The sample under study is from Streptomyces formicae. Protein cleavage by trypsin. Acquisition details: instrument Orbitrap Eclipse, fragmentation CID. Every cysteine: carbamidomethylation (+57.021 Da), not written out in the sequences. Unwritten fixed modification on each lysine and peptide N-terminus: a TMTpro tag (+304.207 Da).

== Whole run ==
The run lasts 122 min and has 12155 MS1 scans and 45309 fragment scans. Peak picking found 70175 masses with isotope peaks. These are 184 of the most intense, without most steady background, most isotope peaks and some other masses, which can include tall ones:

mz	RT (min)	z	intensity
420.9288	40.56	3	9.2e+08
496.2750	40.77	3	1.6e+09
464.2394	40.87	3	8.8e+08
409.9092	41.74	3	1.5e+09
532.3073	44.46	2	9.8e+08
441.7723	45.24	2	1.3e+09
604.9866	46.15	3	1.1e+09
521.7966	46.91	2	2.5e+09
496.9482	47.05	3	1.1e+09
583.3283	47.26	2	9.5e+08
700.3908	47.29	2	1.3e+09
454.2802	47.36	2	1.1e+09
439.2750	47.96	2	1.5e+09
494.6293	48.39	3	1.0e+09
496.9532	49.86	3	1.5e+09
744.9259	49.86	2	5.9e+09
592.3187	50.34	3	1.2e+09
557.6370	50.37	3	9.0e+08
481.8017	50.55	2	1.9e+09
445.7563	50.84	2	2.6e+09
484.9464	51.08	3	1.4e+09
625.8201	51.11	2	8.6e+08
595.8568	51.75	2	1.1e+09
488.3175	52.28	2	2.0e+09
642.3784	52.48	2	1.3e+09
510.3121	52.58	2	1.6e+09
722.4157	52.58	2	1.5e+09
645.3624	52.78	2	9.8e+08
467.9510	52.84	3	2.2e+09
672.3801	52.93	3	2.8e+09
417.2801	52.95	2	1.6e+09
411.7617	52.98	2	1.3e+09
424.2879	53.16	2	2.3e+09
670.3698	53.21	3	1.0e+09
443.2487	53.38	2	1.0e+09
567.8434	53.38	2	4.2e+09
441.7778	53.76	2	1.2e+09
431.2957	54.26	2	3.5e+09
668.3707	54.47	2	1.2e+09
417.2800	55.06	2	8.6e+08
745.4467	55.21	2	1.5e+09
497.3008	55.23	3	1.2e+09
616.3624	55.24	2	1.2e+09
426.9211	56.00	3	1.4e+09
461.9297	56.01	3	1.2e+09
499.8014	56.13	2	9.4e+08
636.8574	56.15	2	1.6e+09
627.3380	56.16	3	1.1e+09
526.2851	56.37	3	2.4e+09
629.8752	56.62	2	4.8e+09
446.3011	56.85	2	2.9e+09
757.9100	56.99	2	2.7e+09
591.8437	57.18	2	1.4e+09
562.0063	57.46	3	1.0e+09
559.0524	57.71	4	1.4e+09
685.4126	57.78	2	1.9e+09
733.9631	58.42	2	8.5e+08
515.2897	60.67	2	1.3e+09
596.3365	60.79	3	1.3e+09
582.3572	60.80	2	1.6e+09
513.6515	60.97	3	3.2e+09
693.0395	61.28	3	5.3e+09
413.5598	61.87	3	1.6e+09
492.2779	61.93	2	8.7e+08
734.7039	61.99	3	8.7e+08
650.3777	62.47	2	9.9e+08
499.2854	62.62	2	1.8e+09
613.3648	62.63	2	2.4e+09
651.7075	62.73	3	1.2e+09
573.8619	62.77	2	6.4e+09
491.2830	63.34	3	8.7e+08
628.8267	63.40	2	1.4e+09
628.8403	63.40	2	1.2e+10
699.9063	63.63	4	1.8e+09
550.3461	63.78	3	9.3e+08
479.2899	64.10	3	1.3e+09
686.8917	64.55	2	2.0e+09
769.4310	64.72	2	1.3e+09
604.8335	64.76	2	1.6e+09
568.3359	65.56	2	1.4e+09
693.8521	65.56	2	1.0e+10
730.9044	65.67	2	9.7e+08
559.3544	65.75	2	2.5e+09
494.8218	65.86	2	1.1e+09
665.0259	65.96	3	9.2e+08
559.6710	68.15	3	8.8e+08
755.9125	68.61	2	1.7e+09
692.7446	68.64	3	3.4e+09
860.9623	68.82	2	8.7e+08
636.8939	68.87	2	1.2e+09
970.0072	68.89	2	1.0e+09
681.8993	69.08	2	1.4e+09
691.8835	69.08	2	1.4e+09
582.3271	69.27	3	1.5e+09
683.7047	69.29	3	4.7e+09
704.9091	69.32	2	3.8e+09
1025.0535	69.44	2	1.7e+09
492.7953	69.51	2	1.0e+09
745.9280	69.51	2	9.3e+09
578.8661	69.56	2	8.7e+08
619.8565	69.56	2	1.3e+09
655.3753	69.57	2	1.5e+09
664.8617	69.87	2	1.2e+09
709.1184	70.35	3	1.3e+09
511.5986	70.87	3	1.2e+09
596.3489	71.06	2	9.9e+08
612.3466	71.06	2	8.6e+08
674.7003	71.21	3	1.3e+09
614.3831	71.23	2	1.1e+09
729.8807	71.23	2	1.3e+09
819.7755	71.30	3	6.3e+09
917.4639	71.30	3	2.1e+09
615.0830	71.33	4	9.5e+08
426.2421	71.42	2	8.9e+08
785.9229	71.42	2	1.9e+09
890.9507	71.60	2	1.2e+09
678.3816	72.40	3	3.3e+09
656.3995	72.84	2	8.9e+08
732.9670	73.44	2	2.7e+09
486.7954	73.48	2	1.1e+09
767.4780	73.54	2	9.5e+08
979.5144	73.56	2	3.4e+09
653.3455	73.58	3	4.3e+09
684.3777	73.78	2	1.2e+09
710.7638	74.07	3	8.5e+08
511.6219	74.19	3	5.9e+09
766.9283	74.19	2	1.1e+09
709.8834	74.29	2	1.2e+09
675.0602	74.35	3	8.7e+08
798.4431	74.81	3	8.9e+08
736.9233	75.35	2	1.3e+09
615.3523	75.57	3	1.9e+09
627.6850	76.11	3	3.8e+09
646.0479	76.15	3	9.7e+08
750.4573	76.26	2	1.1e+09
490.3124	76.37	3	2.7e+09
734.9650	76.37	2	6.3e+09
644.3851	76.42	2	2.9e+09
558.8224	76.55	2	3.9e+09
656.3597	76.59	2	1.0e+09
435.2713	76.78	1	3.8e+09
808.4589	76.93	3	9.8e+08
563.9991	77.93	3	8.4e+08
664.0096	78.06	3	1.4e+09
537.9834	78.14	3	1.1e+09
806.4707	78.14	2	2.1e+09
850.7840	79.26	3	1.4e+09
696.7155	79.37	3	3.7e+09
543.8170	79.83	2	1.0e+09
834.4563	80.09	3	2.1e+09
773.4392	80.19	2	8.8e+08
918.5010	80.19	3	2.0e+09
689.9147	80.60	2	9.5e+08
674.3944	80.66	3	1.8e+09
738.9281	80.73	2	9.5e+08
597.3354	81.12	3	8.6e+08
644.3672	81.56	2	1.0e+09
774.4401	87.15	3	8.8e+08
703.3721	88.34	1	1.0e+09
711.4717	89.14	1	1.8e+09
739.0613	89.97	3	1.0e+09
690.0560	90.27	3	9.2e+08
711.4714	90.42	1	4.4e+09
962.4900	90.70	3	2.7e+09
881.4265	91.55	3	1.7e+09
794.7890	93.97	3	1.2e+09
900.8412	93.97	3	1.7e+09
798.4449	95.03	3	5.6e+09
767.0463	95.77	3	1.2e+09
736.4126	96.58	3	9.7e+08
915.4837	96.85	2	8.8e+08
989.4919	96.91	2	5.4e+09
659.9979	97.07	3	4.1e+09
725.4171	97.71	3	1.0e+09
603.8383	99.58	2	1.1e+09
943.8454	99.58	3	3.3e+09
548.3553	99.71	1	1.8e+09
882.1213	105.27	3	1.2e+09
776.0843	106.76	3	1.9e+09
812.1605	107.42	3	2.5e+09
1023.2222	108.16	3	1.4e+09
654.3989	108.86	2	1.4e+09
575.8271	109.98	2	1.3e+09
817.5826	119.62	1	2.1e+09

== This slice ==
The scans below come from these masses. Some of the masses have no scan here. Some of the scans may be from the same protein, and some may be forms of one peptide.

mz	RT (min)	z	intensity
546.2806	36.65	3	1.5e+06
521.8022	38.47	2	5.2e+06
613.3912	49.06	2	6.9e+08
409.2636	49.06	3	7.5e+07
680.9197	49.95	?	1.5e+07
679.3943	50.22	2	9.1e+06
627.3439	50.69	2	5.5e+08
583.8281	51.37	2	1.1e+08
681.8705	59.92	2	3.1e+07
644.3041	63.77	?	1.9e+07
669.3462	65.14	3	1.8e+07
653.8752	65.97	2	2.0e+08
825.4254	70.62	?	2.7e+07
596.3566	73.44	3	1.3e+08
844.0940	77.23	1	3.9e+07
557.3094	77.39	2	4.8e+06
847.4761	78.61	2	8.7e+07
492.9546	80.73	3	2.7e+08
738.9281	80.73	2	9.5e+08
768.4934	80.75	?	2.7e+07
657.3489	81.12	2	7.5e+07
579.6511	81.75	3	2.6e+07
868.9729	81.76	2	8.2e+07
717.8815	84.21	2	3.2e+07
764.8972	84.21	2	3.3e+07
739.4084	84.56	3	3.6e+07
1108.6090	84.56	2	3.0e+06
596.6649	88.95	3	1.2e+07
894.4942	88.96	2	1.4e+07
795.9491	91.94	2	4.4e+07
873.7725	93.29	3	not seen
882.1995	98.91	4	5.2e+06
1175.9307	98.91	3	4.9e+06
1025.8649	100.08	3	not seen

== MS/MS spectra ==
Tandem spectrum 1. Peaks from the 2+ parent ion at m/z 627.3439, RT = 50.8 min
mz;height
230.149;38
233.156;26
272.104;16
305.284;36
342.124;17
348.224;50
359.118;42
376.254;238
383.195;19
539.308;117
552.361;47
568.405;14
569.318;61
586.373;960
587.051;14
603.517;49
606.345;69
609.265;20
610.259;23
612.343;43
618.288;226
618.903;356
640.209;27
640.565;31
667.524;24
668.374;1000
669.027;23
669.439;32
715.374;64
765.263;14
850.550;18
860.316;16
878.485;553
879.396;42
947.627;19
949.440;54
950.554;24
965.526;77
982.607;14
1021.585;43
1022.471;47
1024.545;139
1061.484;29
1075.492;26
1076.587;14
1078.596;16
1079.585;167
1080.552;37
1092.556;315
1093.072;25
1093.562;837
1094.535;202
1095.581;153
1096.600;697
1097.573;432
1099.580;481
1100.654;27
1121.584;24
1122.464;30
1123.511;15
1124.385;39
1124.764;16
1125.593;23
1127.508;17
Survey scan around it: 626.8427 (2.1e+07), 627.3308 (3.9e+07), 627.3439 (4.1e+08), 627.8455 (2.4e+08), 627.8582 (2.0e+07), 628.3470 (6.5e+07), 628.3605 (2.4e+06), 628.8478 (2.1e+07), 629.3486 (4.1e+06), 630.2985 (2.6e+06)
Candidate: AYEPLSNR - very high
Source protein: Superoxide dismutase (KY5_2762, A0A291Q7L3)
What each peak is:
ion	m/z
b1	376.254
b2	539.308
y5-NH3	569.318
b3	668.374
y6	715.374
b5	878.485
b6	965.526
b7	1079.585

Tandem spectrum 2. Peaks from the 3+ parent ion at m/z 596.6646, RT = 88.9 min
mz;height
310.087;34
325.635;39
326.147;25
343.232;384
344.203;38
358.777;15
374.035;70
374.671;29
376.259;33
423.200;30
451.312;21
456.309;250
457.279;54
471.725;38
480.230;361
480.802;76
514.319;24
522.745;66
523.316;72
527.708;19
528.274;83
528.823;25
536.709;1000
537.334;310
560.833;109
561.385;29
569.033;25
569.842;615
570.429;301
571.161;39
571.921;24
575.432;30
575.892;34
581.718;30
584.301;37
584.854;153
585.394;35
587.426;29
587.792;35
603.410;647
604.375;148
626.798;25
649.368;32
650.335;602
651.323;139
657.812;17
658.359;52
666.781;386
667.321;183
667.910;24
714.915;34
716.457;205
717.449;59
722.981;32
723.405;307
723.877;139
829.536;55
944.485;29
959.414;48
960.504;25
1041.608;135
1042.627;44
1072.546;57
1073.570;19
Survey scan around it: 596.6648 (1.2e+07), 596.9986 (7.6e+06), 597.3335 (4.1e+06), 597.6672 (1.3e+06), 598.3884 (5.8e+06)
Candidate: ACNPPDLLFLPAR - very high
Source protein: D-inositol 3-phosphate glycosyltransferase (KY5_0165c, A0A291Q0Y9)
What each peak is:
ion	m/z
b1	376.259
y4	456.309
y10-H2O++	560.833
y10++	569.842
b3	650.335
y6	716.457
y6 M+1	717.449
y7	829.536
y9	1041.608
y9 M+1	1042.627
b7	1072.546

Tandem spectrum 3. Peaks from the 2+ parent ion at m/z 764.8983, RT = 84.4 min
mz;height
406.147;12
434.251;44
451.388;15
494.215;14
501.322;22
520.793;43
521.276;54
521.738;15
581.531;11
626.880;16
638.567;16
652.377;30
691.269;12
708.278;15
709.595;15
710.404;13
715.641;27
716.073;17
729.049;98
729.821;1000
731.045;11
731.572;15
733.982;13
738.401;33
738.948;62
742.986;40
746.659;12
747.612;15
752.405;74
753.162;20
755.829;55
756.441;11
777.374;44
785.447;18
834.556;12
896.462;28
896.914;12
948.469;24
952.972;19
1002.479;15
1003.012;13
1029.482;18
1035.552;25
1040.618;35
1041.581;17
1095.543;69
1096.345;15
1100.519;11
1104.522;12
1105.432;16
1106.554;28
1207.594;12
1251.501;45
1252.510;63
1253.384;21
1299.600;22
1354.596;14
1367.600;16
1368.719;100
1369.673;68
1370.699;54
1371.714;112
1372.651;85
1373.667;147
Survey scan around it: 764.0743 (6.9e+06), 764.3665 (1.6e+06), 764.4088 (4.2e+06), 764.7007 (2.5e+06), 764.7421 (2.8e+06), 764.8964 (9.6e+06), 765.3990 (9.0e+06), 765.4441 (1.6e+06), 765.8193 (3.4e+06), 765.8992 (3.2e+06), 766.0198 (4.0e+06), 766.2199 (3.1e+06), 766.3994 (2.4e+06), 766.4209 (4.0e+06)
Candidate: EFGNPWATFR - high
Source protein: Secreted protein (KY5_1000c, A0A291Q3D1)
What each peak is:
ion	m/z
b1	434.251
b4	752.405
y6	777.374
y8	948.469
b6	1035.552
y9	1095.543
b7	1106.554
b8	1207.594

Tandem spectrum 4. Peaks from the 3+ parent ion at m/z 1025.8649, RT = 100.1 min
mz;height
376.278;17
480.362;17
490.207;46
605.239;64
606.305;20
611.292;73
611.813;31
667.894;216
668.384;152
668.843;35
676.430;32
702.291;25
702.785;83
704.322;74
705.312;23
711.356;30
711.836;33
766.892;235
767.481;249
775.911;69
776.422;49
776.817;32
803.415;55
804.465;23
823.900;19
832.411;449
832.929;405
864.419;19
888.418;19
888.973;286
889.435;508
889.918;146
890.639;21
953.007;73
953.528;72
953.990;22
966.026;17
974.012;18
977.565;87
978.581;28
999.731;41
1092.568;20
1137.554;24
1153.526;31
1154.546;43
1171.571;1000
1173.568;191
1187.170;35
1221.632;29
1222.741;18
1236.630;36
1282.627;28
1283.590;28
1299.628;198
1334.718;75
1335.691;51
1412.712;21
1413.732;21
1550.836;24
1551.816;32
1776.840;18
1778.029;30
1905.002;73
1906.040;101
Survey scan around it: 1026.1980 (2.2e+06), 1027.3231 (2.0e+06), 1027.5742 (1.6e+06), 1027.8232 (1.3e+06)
Candidate: AATQSTIDELSELLQPGDVVVDGGNSR - high
Source protein: 6-phosphogluconate dehydrogenase, decarboxylating (KY5_4064, A0A291QBT1)
What each peak is:
ion	m/z
y7	704.322
y8	803.415
b7	977.565
b7 M+1	978.581
b8	1092.568
y12-H2O	1153.526
y12-NH3	1154.546
y12	1171.571
b9	1221.632
y13-NH3	1282.627
y13	1299.628
b10	1334.718
y14	1412.712
y14 M+1	1413.732
b12	1550.836
b12 M+1	1551.816
b15	1905.002

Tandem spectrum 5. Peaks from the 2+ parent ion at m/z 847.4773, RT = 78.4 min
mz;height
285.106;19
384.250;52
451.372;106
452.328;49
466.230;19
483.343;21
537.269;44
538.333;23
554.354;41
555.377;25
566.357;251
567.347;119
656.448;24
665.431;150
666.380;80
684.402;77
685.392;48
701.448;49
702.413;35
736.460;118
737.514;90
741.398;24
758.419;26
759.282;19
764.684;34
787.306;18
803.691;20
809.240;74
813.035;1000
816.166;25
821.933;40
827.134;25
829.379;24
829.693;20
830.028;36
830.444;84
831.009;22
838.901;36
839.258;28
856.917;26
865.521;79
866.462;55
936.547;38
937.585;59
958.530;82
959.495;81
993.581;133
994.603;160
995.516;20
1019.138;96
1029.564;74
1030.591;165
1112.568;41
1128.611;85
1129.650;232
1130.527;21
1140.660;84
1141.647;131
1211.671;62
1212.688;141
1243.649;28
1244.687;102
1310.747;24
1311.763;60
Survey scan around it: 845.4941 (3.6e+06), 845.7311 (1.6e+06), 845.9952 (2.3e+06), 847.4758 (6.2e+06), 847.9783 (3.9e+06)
Candidate: QNGPGALWDK - moderate
Source protein: Ion channel protein (J4032_02515, A0ABY3WFR4), if the peptide is right
What each peak is:
ion	m/z
y2	566.357
b5-NH3	741.398
b5	758.419
y4	865.521
y5	936.547
y6	993.581
b8	1128.611
y8-H2O	1129.650
b9	1243.649
y9-NH3	1244.687

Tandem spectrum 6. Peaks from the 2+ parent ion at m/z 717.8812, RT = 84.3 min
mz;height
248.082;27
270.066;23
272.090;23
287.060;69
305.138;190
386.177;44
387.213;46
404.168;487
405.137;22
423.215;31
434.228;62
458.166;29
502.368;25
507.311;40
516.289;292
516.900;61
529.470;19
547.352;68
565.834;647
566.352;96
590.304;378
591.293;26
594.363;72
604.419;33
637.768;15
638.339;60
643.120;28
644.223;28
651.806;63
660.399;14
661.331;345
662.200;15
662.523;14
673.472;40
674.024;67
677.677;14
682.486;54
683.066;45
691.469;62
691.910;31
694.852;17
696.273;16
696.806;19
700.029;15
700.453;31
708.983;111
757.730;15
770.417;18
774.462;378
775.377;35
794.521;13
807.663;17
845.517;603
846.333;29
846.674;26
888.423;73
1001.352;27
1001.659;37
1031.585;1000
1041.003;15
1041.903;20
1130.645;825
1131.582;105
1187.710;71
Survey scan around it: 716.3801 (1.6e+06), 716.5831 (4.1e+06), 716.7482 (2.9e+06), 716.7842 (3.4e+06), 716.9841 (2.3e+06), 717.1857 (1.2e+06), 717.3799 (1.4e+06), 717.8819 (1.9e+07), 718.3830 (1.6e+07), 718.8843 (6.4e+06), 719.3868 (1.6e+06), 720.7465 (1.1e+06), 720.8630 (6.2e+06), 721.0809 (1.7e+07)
Candidate: EIGGIAWVGDN - very high
Source protein: Monooxygenase (KY5_6676, A0A291QJQ1)
What each peak is:
ion	m/z
y2	248.082
y4-H2O	386.177
y4	404.168
b2	547.352
b5	774.462
b6	845.517
y9	888.423
b7	1031.585
b8	1130.645
b9	1187.710

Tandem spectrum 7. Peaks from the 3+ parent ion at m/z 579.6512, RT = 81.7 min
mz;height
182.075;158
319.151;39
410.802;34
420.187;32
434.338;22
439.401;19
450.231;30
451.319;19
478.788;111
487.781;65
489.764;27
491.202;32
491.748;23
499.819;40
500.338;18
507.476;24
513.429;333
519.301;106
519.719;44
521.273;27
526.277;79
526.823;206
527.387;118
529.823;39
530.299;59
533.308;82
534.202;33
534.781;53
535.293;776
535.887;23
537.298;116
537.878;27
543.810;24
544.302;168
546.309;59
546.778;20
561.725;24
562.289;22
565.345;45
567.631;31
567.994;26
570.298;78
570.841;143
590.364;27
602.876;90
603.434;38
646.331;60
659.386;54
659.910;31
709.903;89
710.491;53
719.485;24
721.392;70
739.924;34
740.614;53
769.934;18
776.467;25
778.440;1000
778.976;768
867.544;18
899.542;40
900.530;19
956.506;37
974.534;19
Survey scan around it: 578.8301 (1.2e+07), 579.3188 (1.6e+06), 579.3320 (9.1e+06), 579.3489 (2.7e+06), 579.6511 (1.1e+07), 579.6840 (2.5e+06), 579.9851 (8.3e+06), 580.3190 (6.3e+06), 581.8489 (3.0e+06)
Candidate: ETGEVGTLLITHY - very high
Source protein: Iron-sulfur cluster assembly ATPase protein SufC (KY5_1843c, A0A291Q538)
What each peak is:
ion	m/z
y1	182.075
y2	319.151
y3	420.187
b2	535.293
y5	646.331
b4	721.392
b12++	778.440

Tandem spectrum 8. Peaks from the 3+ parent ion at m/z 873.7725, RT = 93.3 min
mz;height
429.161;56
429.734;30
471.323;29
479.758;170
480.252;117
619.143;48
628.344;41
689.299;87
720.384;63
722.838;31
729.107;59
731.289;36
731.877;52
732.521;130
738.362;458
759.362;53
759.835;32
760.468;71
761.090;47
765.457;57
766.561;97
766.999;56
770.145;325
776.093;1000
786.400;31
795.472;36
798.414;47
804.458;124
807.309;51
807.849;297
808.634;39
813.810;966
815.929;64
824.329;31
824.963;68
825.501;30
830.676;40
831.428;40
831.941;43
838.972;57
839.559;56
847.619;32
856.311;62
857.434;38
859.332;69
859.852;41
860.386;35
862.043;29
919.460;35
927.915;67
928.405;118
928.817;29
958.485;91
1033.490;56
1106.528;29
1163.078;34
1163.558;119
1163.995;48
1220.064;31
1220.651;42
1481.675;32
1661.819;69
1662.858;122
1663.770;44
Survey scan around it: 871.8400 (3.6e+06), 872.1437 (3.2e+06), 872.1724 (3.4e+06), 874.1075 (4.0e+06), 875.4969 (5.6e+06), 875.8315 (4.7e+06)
Candidate: QSAEHTPEAFDAEHPLFILY - high
Source protein: Acetyl-coenzyme A synthetase (acsA, A0A291QD06)
What each peak is:
ion	m/z
b6++	479.758
b6++ M+1	480.252
b4	720.384
b11++	759.362
y6	765.457
y14++	831.428
y14++ M+1	831.941
b5	857.434
b14++	927.915
b14++ M+1	928.405
b6	958.485
b17++	1106.528
b18++	1163.078
y14	1661.819

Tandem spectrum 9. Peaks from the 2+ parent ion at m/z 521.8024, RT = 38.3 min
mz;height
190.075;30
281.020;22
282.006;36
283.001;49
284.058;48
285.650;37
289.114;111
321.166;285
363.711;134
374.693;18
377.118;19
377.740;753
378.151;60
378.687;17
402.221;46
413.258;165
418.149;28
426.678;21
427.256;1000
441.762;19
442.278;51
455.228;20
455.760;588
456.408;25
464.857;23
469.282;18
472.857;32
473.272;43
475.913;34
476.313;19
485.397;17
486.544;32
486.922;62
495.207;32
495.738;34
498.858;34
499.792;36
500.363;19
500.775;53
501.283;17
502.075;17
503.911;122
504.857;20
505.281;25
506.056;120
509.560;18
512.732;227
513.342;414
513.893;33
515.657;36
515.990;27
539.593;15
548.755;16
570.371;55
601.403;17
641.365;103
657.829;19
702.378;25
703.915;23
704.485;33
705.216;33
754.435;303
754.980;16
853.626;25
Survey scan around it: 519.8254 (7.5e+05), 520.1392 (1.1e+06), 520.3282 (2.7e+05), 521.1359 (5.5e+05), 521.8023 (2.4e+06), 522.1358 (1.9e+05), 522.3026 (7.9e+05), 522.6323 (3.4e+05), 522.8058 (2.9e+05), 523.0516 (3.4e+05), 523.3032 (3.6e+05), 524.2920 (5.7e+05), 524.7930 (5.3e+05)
Candidate: HQAIVGN - high
Source protein: Adenosylhomocysteinase (ahcY, A0A291Q9P7)
What each peak is:
ion	m/z
y2	190.075
b4++	377.740
y4	402.221
b5++	427.256
b1	442.278
b6++	455.760
y5	473.272
b3	641.365
b4	754.435

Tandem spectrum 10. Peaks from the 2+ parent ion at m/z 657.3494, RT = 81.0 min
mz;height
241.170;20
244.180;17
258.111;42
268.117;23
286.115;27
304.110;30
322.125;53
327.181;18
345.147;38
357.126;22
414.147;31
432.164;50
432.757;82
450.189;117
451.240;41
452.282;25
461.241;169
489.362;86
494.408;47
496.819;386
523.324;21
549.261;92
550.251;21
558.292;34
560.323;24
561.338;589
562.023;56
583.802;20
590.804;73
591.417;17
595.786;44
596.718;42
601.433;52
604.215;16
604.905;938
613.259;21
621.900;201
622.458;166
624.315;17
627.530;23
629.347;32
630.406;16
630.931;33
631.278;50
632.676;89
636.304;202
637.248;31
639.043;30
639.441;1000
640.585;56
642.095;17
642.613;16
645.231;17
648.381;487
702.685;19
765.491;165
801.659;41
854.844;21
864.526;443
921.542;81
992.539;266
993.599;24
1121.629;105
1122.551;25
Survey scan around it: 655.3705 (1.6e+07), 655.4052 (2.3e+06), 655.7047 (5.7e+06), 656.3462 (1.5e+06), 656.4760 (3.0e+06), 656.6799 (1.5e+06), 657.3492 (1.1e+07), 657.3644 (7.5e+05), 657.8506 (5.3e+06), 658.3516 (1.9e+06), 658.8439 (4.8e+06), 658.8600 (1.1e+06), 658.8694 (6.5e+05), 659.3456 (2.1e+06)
Candidate: FAELVGAESS - very high
Source protein: Probable subtilase-type protease inhibitor (sti, A0A291Q0S2)
What each peak is:
ion	m/z
y3-H2O	304.110
y3	322.125
y5-H2O	432.164
y5	450.189
b1	452.282
b2	523.324
y6	549.261
b5	864.526
b6	921.542
b8	1121.629

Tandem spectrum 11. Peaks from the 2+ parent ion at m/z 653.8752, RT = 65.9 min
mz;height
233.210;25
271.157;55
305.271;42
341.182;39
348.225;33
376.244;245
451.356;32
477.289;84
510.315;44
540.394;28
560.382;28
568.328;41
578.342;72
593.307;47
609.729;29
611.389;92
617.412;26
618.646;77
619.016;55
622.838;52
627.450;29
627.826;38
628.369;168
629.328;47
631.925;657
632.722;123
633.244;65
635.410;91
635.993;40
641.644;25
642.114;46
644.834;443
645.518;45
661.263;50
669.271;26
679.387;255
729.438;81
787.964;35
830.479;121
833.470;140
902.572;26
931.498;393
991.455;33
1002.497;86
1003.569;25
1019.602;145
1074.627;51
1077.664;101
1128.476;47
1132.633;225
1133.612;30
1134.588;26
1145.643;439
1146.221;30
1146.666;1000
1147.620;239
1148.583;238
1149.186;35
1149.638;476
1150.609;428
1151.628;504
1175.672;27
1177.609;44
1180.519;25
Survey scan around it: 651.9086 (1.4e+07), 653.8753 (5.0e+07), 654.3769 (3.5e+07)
Candidate: ATTTPGWLR - very high
Source protein: Penicillin amidase family protein (KY5_0496c, A0A291Q1Z8)
What each peak is:
ion	m/z
b1	376.244
b2	477.289
b3	578.342
y5	628.369
b4	679.387
y7	830.479
b6	833.470
y8	931.498
b8	1132.633

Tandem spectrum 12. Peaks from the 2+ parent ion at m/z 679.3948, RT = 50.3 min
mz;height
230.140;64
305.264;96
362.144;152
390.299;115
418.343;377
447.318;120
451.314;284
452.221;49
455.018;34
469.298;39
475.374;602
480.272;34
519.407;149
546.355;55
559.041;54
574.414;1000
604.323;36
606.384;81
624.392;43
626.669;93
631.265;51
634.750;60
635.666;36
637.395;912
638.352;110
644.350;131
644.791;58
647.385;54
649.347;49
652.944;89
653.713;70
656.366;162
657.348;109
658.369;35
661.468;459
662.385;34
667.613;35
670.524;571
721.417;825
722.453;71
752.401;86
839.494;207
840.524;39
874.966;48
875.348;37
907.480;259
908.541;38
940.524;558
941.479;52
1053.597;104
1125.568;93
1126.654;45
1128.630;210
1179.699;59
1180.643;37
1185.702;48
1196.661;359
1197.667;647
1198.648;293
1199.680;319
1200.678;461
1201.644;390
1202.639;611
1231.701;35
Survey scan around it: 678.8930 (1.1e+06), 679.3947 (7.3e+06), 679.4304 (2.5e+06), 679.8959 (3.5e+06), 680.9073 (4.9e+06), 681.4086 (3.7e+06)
Candidate: LTSDGEK - high
Source protein: Iron(III) dicitrate transport system, periplasmic iron-binding protein FecB (KY5_3421, A0A291Q9R6)
What each peak is:
ion	m/z
a1	390.299
y1	451.314
b3	606.384
y3	637.395
b4	721.417
y4	752.401
b6	907.480
y6	940.524

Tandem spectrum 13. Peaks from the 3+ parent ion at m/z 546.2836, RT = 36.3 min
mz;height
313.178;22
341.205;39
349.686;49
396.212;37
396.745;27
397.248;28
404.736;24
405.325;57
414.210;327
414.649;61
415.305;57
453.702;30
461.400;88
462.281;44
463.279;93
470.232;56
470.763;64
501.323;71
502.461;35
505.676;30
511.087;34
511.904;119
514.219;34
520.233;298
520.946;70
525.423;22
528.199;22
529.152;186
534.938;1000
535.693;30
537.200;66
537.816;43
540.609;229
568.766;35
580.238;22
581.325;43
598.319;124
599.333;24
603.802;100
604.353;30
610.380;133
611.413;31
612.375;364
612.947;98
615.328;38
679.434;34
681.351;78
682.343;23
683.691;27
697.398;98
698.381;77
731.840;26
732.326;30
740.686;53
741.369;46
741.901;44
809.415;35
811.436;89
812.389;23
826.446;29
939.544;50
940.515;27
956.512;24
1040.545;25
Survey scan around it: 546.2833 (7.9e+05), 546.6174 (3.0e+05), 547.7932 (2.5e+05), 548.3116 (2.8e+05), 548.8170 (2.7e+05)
Candidate: TPYSGEERHTR - moderate
Source protein: Ribose-5-phosphate isomerase B (KY5_2756c, A0A291Q8M2), if the peptide is right
What each peak is:
ion	m/z
y5++	349.686
y3-NH3	396.212
y6++	414.210
precursor-NH3+++	540.609
b8-H2O++	603.802
b9++	681.351
y5	698.381
b10++	731.840
y6-H2O	809.415

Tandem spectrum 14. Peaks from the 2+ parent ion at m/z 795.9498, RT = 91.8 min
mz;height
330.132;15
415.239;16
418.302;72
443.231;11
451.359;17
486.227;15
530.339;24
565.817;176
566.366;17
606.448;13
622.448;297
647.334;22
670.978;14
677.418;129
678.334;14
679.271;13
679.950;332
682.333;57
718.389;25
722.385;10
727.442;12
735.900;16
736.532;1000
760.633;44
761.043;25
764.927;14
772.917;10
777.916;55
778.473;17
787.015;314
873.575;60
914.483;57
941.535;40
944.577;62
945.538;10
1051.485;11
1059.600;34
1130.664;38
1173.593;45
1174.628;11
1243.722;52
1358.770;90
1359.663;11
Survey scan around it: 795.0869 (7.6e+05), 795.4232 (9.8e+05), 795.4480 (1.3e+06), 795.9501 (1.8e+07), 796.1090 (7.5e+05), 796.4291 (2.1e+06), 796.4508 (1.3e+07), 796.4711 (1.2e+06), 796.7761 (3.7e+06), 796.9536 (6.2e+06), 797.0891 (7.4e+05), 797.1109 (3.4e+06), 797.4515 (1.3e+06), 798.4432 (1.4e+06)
Candidate: ITSAPVADALDLT - very high
Source protein: O-methyltransferase (KY5_6672c, A0A291QIR9)
What each peak is:
ion	m/z
b1	418.302
y6	647.334
b4	677.418
y9	914.483
b7	944.577
b8	1059.600
b9	1130.664
y12	1173.593
b10	1243.722
b11	1358.770

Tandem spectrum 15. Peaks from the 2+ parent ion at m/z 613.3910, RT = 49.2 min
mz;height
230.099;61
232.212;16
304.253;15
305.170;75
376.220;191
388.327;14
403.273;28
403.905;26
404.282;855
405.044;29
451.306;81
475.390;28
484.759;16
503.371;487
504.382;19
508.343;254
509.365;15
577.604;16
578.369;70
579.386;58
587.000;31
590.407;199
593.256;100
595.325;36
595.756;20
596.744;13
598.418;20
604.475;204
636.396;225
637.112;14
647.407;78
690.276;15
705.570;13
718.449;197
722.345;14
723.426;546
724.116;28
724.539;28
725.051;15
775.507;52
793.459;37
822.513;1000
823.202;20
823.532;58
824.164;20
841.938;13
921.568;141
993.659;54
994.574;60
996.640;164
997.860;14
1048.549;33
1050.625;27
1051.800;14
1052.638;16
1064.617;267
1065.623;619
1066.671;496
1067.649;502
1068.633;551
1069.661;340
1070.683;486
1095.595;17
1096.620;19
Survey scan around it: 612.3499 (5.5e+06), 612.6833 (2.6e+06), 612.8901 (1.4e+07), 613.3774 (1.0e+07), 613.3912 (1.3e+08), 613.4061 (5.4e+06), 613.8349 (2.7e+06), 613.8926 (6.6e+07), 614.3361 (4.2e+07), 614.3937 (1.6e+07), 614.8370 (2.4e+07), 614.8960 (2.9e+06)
Candidate: VVSGAGK - very high
Source protein: Amine oxidase (KY5_6313, A0A291QHY4)
What each peak is:
ion	m/z
b1	404.282
y1	451.306
b2	503.371
b2 M+1	504.382
y2	508.343
y3	579.386
y4	636.396
b4	647.407
b5	718.449
y5	723.426
y6	822.513

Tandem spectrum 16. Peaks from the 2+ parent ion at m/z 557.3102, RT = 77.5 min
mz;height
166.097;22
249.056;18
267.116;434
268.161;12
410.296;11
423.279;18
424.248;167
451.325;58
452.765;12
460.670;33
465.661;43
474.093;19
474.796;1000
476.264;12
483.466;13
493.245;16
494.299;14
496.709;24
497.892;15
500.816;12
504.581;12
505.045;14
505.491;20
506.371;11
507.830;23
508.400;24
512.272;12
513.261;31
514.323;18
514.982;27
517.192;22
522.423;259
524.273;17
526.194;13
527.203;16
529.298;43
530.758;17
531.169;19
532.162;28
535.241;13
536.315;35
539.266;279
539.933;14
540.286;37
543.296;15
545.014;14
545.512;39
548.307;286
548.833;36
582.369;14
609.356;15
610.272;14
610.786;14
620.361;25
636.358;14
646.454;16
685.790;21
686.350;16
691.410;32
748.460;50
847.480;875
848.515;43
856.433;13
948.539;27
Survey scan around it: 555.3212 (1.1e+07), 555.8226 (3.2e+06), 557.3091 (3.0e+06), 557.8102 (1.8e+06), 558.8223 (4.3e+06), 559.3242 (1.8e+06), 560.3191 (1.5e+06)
Candidate: SIDAGVTF - very high
Source protein: Alkaline serine exoprotease A (KY5_6331, A0A291QHZ8)
What each peak is:
ion	m/z
y5-H2O	476.264
precursor-H2O++	548.307
b3	620.361
b4	691.410
b6	847.480
b7	948.539

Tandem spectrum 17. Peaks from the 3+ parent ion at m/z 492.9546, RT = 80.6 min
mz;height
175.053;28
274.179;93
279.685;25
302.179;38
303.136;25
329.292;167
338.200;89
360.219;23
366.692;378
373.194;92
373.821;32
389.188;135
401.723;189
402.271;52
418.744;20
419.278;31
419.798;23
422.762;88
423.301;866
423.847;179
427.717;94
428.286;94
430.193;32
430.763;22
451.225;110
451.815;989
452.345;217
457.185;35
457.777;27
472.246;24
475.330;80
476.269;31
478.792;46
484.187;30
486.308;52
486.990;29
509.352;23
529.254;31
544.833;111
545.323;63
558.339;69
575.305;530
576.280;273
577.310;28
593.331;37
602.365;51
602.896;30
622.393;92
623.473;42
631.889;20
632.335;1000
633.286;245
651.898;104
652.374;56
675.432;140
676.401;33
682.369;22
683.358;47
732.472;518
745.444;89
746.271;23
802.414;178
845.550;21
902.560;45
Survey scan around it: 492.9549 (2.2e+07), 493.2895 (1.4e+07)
Candidate: AVTVGLGWDVR - very high
Source protein: Tellurium resistance protein TerD (KY5_3687, A0A291QB67)
What each peak is:
ion	m/z
y2	274.179
y6++	373.194
y7++	401.723
b2	475.330
b3-H2O	558.339
y4	575.305
y5	632.335
b4	675.432
b5	732.472
y7	802.414
b6	845.550
b7	902.560

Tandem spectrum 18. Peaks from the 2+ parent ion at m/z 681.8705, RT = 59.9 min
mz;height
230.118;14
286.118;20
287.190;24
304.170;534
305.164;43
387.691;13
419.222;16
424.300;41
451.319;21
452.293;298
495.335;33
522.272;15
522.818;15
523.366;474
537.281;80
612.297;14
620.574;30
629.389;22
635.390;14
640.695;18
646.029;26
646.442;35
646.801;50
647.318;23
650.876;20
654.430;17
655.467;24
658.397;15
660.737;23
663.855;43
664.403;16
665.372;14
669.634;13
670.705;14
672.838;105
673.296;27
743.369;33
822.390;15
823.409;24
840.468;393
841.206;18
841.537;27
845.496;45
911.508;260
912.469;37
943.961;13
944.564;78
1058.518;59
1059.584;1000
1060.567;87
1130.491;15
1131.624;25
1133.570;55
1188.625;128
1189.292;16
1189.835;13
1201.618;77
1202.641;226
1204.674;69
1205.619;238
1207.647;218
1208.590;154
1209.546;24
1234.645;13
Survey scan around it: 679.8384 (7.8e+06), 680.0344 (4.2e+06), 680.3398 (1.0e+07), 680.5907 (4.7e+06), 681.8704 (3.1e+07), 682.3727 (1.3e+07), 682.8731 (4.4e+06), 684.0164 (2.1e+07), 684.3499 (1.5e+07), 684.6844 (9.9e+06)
Candidate: FAPPGAVDER - very high
Source protein: Cysteine desulfurase (KY5_2142, A0A291Q5T6)
What each peak is:
ion	m/z
y2	304.170
a1	424.300
b1	452.293
a2	495.335
int. PPGAVD	537.281
y7	743.369
y8-H2O	822.390
y8-NH3	823.409
b6	845.496
b7	944.564
b8	1059.584
b9	1188.625

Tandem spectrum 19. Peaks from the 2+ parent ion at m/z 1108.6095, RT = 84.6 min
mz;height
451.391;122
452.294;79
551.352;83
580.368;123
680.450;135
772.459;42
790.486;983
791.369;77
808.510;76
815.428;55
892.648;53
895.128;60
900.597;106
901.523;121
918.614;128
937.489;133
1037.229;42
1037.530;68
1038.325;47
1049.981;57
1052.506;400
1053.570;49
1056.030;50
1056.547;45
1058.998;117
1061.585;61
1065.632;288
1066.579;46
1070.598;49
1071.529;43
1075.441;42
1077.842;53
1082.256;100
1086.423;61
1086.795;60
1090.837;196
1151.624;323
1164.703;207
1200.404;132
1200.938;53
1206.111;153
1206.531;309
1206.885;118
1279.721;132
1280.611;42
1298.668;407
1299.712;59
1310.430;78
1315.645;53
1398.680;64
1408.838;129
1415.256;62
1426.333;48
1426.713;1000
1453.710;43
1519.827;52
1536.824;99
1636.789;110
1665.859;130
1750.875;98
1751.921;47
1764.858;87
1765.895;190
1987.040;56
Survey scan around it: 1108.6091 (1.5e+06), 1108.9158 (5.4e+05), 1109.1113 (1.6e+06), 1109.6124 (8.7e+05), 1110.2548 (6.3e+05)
Candidate: FVEQEDVFQPIEK - very high
Source protein: Aspartate--tRNA ligase (aspS, A0A291QBJ1)
What each peak is:
ion	m/z
b1	452.294
b2	551.352
y2	580.368
y4-H2O	772.459
y4	790.486
y5-NH3	901.523
b5	937.489
b6	1052.506
y6	1065.632
b7	1151.624
y7	1164.703
y8	1279.721
b8-H2O	1280.611
b8	1298.668
b9	1426.713
y10-NH3	1519.827
y10	1536.824
b11	1636.789
y11	1665.859
b12	1765.895

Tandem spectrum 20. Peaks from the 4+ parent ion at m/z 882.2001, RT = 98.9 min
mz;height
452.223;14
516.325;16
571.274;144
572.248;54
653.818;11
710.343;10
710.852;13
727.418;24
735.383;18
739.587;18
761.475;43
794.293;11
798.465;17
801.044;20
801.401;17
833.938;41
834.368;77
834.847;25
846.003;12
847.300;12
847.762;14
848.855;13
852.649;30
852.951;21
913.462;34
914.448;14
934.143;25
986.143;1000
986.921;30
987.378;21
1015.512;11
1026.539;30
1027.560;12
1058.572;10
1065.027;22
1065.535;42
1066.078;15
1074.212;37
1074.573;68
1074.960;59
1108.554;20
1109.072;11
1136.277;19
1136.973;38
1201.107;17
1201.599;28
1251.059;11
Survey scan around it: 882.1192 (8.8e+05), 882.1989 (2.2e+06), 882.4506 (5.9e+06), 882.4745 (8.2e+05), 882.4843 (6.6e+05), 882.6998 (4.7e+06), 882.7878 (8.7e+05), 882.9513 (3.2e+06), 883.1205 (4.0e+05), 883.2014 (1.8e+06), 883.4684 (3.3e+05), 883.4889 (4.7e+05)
Candidate: DNLPAACFLLSEDAAHVSGQVLDARPPAWT - high
Source protein: Short-chain dehydrogenase/reductase SDR (KY5_0701, A0A291Q1X7)
What each peak is:
ion	m/z
y5	571.274
y6-NH3	710.343
b4-NH3	727.418
b5-NH3	798.465
y16++	852.951
y8	913.462
b16++	1015.512
y9	1026.539
b17++	1065.027
b17++ M+1	1065.535
b28+++	1074.212
b18++	1108.554
b18++ M+1	1109.072
b29+++	1136.277
b20++	1201.107
b20++ M+1	1201.599

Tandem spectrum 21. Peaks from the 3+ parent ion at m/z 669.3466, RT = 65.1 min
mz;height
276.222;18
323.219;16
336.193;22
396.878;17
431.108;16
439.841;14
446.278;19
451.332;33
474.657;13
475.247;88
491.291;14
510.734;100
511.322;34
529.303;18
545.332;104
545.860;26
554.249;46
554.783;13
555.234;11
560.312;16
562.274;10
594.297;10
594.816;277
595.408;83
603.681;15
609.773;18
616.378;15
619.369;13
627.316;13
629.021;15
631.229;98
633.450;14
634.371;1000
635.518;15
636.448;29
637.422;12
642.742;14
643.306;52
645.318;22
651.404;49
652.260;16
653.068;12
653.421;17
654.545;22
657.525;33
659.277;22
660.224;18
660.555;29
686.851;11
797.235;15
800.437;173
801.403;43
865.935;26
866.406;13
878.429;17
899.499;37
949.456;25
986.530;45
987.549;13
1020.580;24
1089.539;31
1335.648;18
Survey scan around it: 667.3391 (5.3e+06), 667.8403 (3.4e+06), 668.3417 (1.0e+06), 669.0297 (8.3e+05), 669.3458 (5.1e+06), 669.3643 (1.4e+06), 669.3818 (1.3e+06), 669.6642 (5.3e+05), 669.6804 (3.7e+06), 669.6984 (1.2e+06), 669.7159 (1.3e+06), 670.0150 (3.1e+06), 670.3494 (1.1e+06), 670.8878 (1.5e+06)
Candidate: WGSDQAASVEPQGLTR - high
Source protein: N-acetylneuraminate synthase (KY5_4998, A0A291QES1)
What each peak is:
ion	m/z
y6++	336.193
y4	446.278
b1	491.291
y10++	529.303
y7	800.437
b5	878.429
y8	899.499
b6	949.456
y9	986.530
y9 M+1	987.549
b8-H2O	1089.539
b10	1335.648

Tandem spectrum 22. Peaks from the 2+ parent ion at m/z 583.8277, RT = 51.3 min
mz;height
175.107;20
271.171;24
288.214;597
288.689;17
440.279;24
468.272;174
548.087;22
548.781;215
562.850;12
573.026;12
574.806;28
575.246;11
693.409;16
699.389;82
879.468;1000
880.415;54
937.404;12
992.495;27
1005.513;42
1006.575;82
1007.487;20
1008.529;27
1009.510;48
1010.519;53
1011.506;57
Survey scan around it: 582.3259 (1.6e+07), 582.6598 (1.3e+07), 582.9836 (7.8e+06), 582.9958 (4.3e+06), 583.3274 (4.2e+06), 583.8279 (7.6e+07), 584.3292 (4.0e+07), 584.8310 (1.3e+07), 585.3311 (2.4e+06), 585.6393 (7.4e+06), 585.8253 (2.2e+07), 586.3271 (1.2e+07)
Candidate: YPQADLR - high
Source protein: Siderophore biosynthesis non-ribosomal peptide synthetase modules (KY5_3423, A0A291Q9R1)
What each peak is:
ion	m/z
y2-NH3	271.171
y2	288.214
a1	440.279
b1	468.272
precursor-H2O++	574.806
b3	693.409
y6	699.389
b5	879.468

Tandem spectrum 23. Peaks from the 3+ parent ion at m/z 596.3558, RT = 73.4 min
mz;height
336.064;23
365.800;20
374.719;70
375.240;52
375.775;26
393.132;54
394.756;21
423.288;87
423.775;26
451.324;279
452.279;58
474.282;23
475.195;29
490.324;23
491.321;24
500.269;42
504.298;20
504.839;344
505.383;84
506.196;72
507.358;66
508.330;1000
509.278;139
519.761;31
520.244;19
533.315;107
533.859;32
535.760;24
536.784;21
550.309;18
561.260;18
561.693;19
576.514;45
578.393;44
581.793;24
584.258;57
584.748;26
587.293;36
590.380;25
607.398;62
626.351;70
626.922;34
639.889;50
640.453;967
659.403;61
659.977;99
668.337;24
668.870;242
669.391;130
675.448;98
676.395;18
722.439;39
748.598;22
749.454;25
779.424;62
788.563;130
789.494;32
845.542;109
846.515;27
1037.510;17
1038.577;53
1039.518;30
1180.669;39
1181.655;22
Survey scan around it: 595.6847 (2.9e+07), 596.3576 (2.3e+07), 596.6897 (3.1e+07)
Candidate: TAVVLGYGDVGK - very high
Source protein: Adenosylhomocysteinase (ahcY, A0A291Q9P7)
What each peak is:
ion	m/z
y1	451.324
y2-H2O	490.324
y2-NH3	491.321
y7++	500.269
y2	508.330
y3-NH3	590.380
y3	607.398
b4	675.448
y4	722.439
b6	845.542
b9	1180.669
b9 M+1	1181.655

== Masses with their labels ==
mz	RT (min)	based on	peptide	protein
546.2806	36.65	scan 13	TPYSGEERHTR (uncertain)	Ribose-5-phosphate isomerase B (A0A291Q8M2), if the peptide is right
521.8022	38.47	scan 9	HQAIVGN	ahcY
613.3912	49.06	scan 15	VVSGAGK	Amine oxidase (A0A291QHY4)
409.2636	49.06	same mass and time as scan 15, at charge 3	VVSGAGK	Amine oxidase (A0A291QHY4)
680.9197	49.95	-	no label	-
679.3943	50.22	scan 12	LTSDGEK	Iron(III) dicitrate transport system, periplasmic iron-binding protein FecB (A0A291Q9R6)
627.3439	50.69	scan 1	AYEPLSNR	Superoxide dismutase (A0A291Q7L3)
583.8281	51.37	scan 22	YPQADLR	Siderophore biosynthesis non-ribosomal peptide synthetase modules (A0A291Q9R1)
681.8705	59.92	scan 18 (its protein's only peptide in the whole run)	FAPPGAVDER	Cysteine desulfurase (A0A291Q5T6) (rests on one peptide)
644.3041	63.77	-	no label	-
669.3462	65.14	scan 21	WGSDQAASVEPQGLTR	N-acetylneuraminate synthase (A0A291QES1)
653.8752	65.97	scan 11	ATTTPGWLR	Penicillin amidase family protein (A0A291Q1Z8)
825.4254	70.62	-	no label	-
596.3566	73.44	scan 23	TAVVLGYGDVGK	ahcY
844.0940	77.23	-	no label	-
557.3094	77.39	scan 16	SIDAGVTF	Alkaline serine exoprotease A (A0A291QHZ8)
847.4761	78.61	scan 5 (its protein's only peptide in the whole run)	QNGPGALWDK (uncertain)	Ion channel protein (A0ABY3WFR4), if the peptide is right (rests on one peptide)
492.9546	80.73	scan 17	AVTVGLGWDVR	Tellurium resistance protein TerD (A0A291QB67)
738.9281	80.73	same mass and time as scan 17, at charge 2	AVTVGLGWDVR	Tellurium resistance protein TerD (A0A291QB67)
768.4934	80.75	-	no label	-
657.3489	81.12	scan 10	FAELVGAESS	sti
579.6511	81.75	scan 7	ETGEVGTLLITHY	Iron-sulfur cluster assembly ATPase protein SufC (A0A291Q538)
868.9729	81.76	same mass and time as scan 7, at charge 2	ETGEVGTLLITHY	Iron-sulfur cluster assembly ATPase protein SufC (A0A291Q538)
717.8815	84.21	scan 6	EIGGIAWVGDN	Monooxygenase (A0A291QJQ1)
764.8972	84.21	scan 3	EFGNPWATFR	Secreted protein (A0A291Q3D1)
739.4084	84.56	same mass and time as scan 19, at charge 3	FVEQEDVFQPIEK	aspS
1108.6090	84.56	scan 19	FVEQEDVFQPIEK	aspS
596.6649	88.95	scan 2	ACNPPDLLFLPAR	D-inositol 3-phosphate glycosyltransferase (A0A291Q0Y9)
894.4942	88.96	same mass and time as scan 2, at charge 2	ACNPPDLLFLPAR	D-inositol 3-phosphate glycosyltransferase (A0A291Q0Y9)
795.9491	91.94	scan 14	ITSAPVADALDLT	O-methyltransferase (A0A291QIR9)
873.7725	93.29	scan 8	QSAEHTPEAFDAEHPLFILY	acsA
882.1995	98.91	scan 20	DNLPAACFLLSEDAAHVSGQVLDARPPAWT	Short-chain dehydrogenase/reductase SDR (A0A291Q1X7)
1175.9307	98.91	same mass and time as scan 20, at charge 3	DNLPAACFLLSEDAAHVSGQVLDARPPAWT	Short-chain dehydrogenase/reductase SDR (A0A291Q1X7)
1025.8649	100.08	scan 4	AATQSTIDELSELLQPGDVVVDGGNSR	6-phosphogluconate dehydrogenase, decarboxylating (A0A291QBT1)

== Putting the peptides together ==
- Scans 9 and 23: 2 peptides of Adenosylhomocysteinase (ahcY, A0A291Q9P7). These scans cover residues 266-277 and 343-349 of its 484 residues.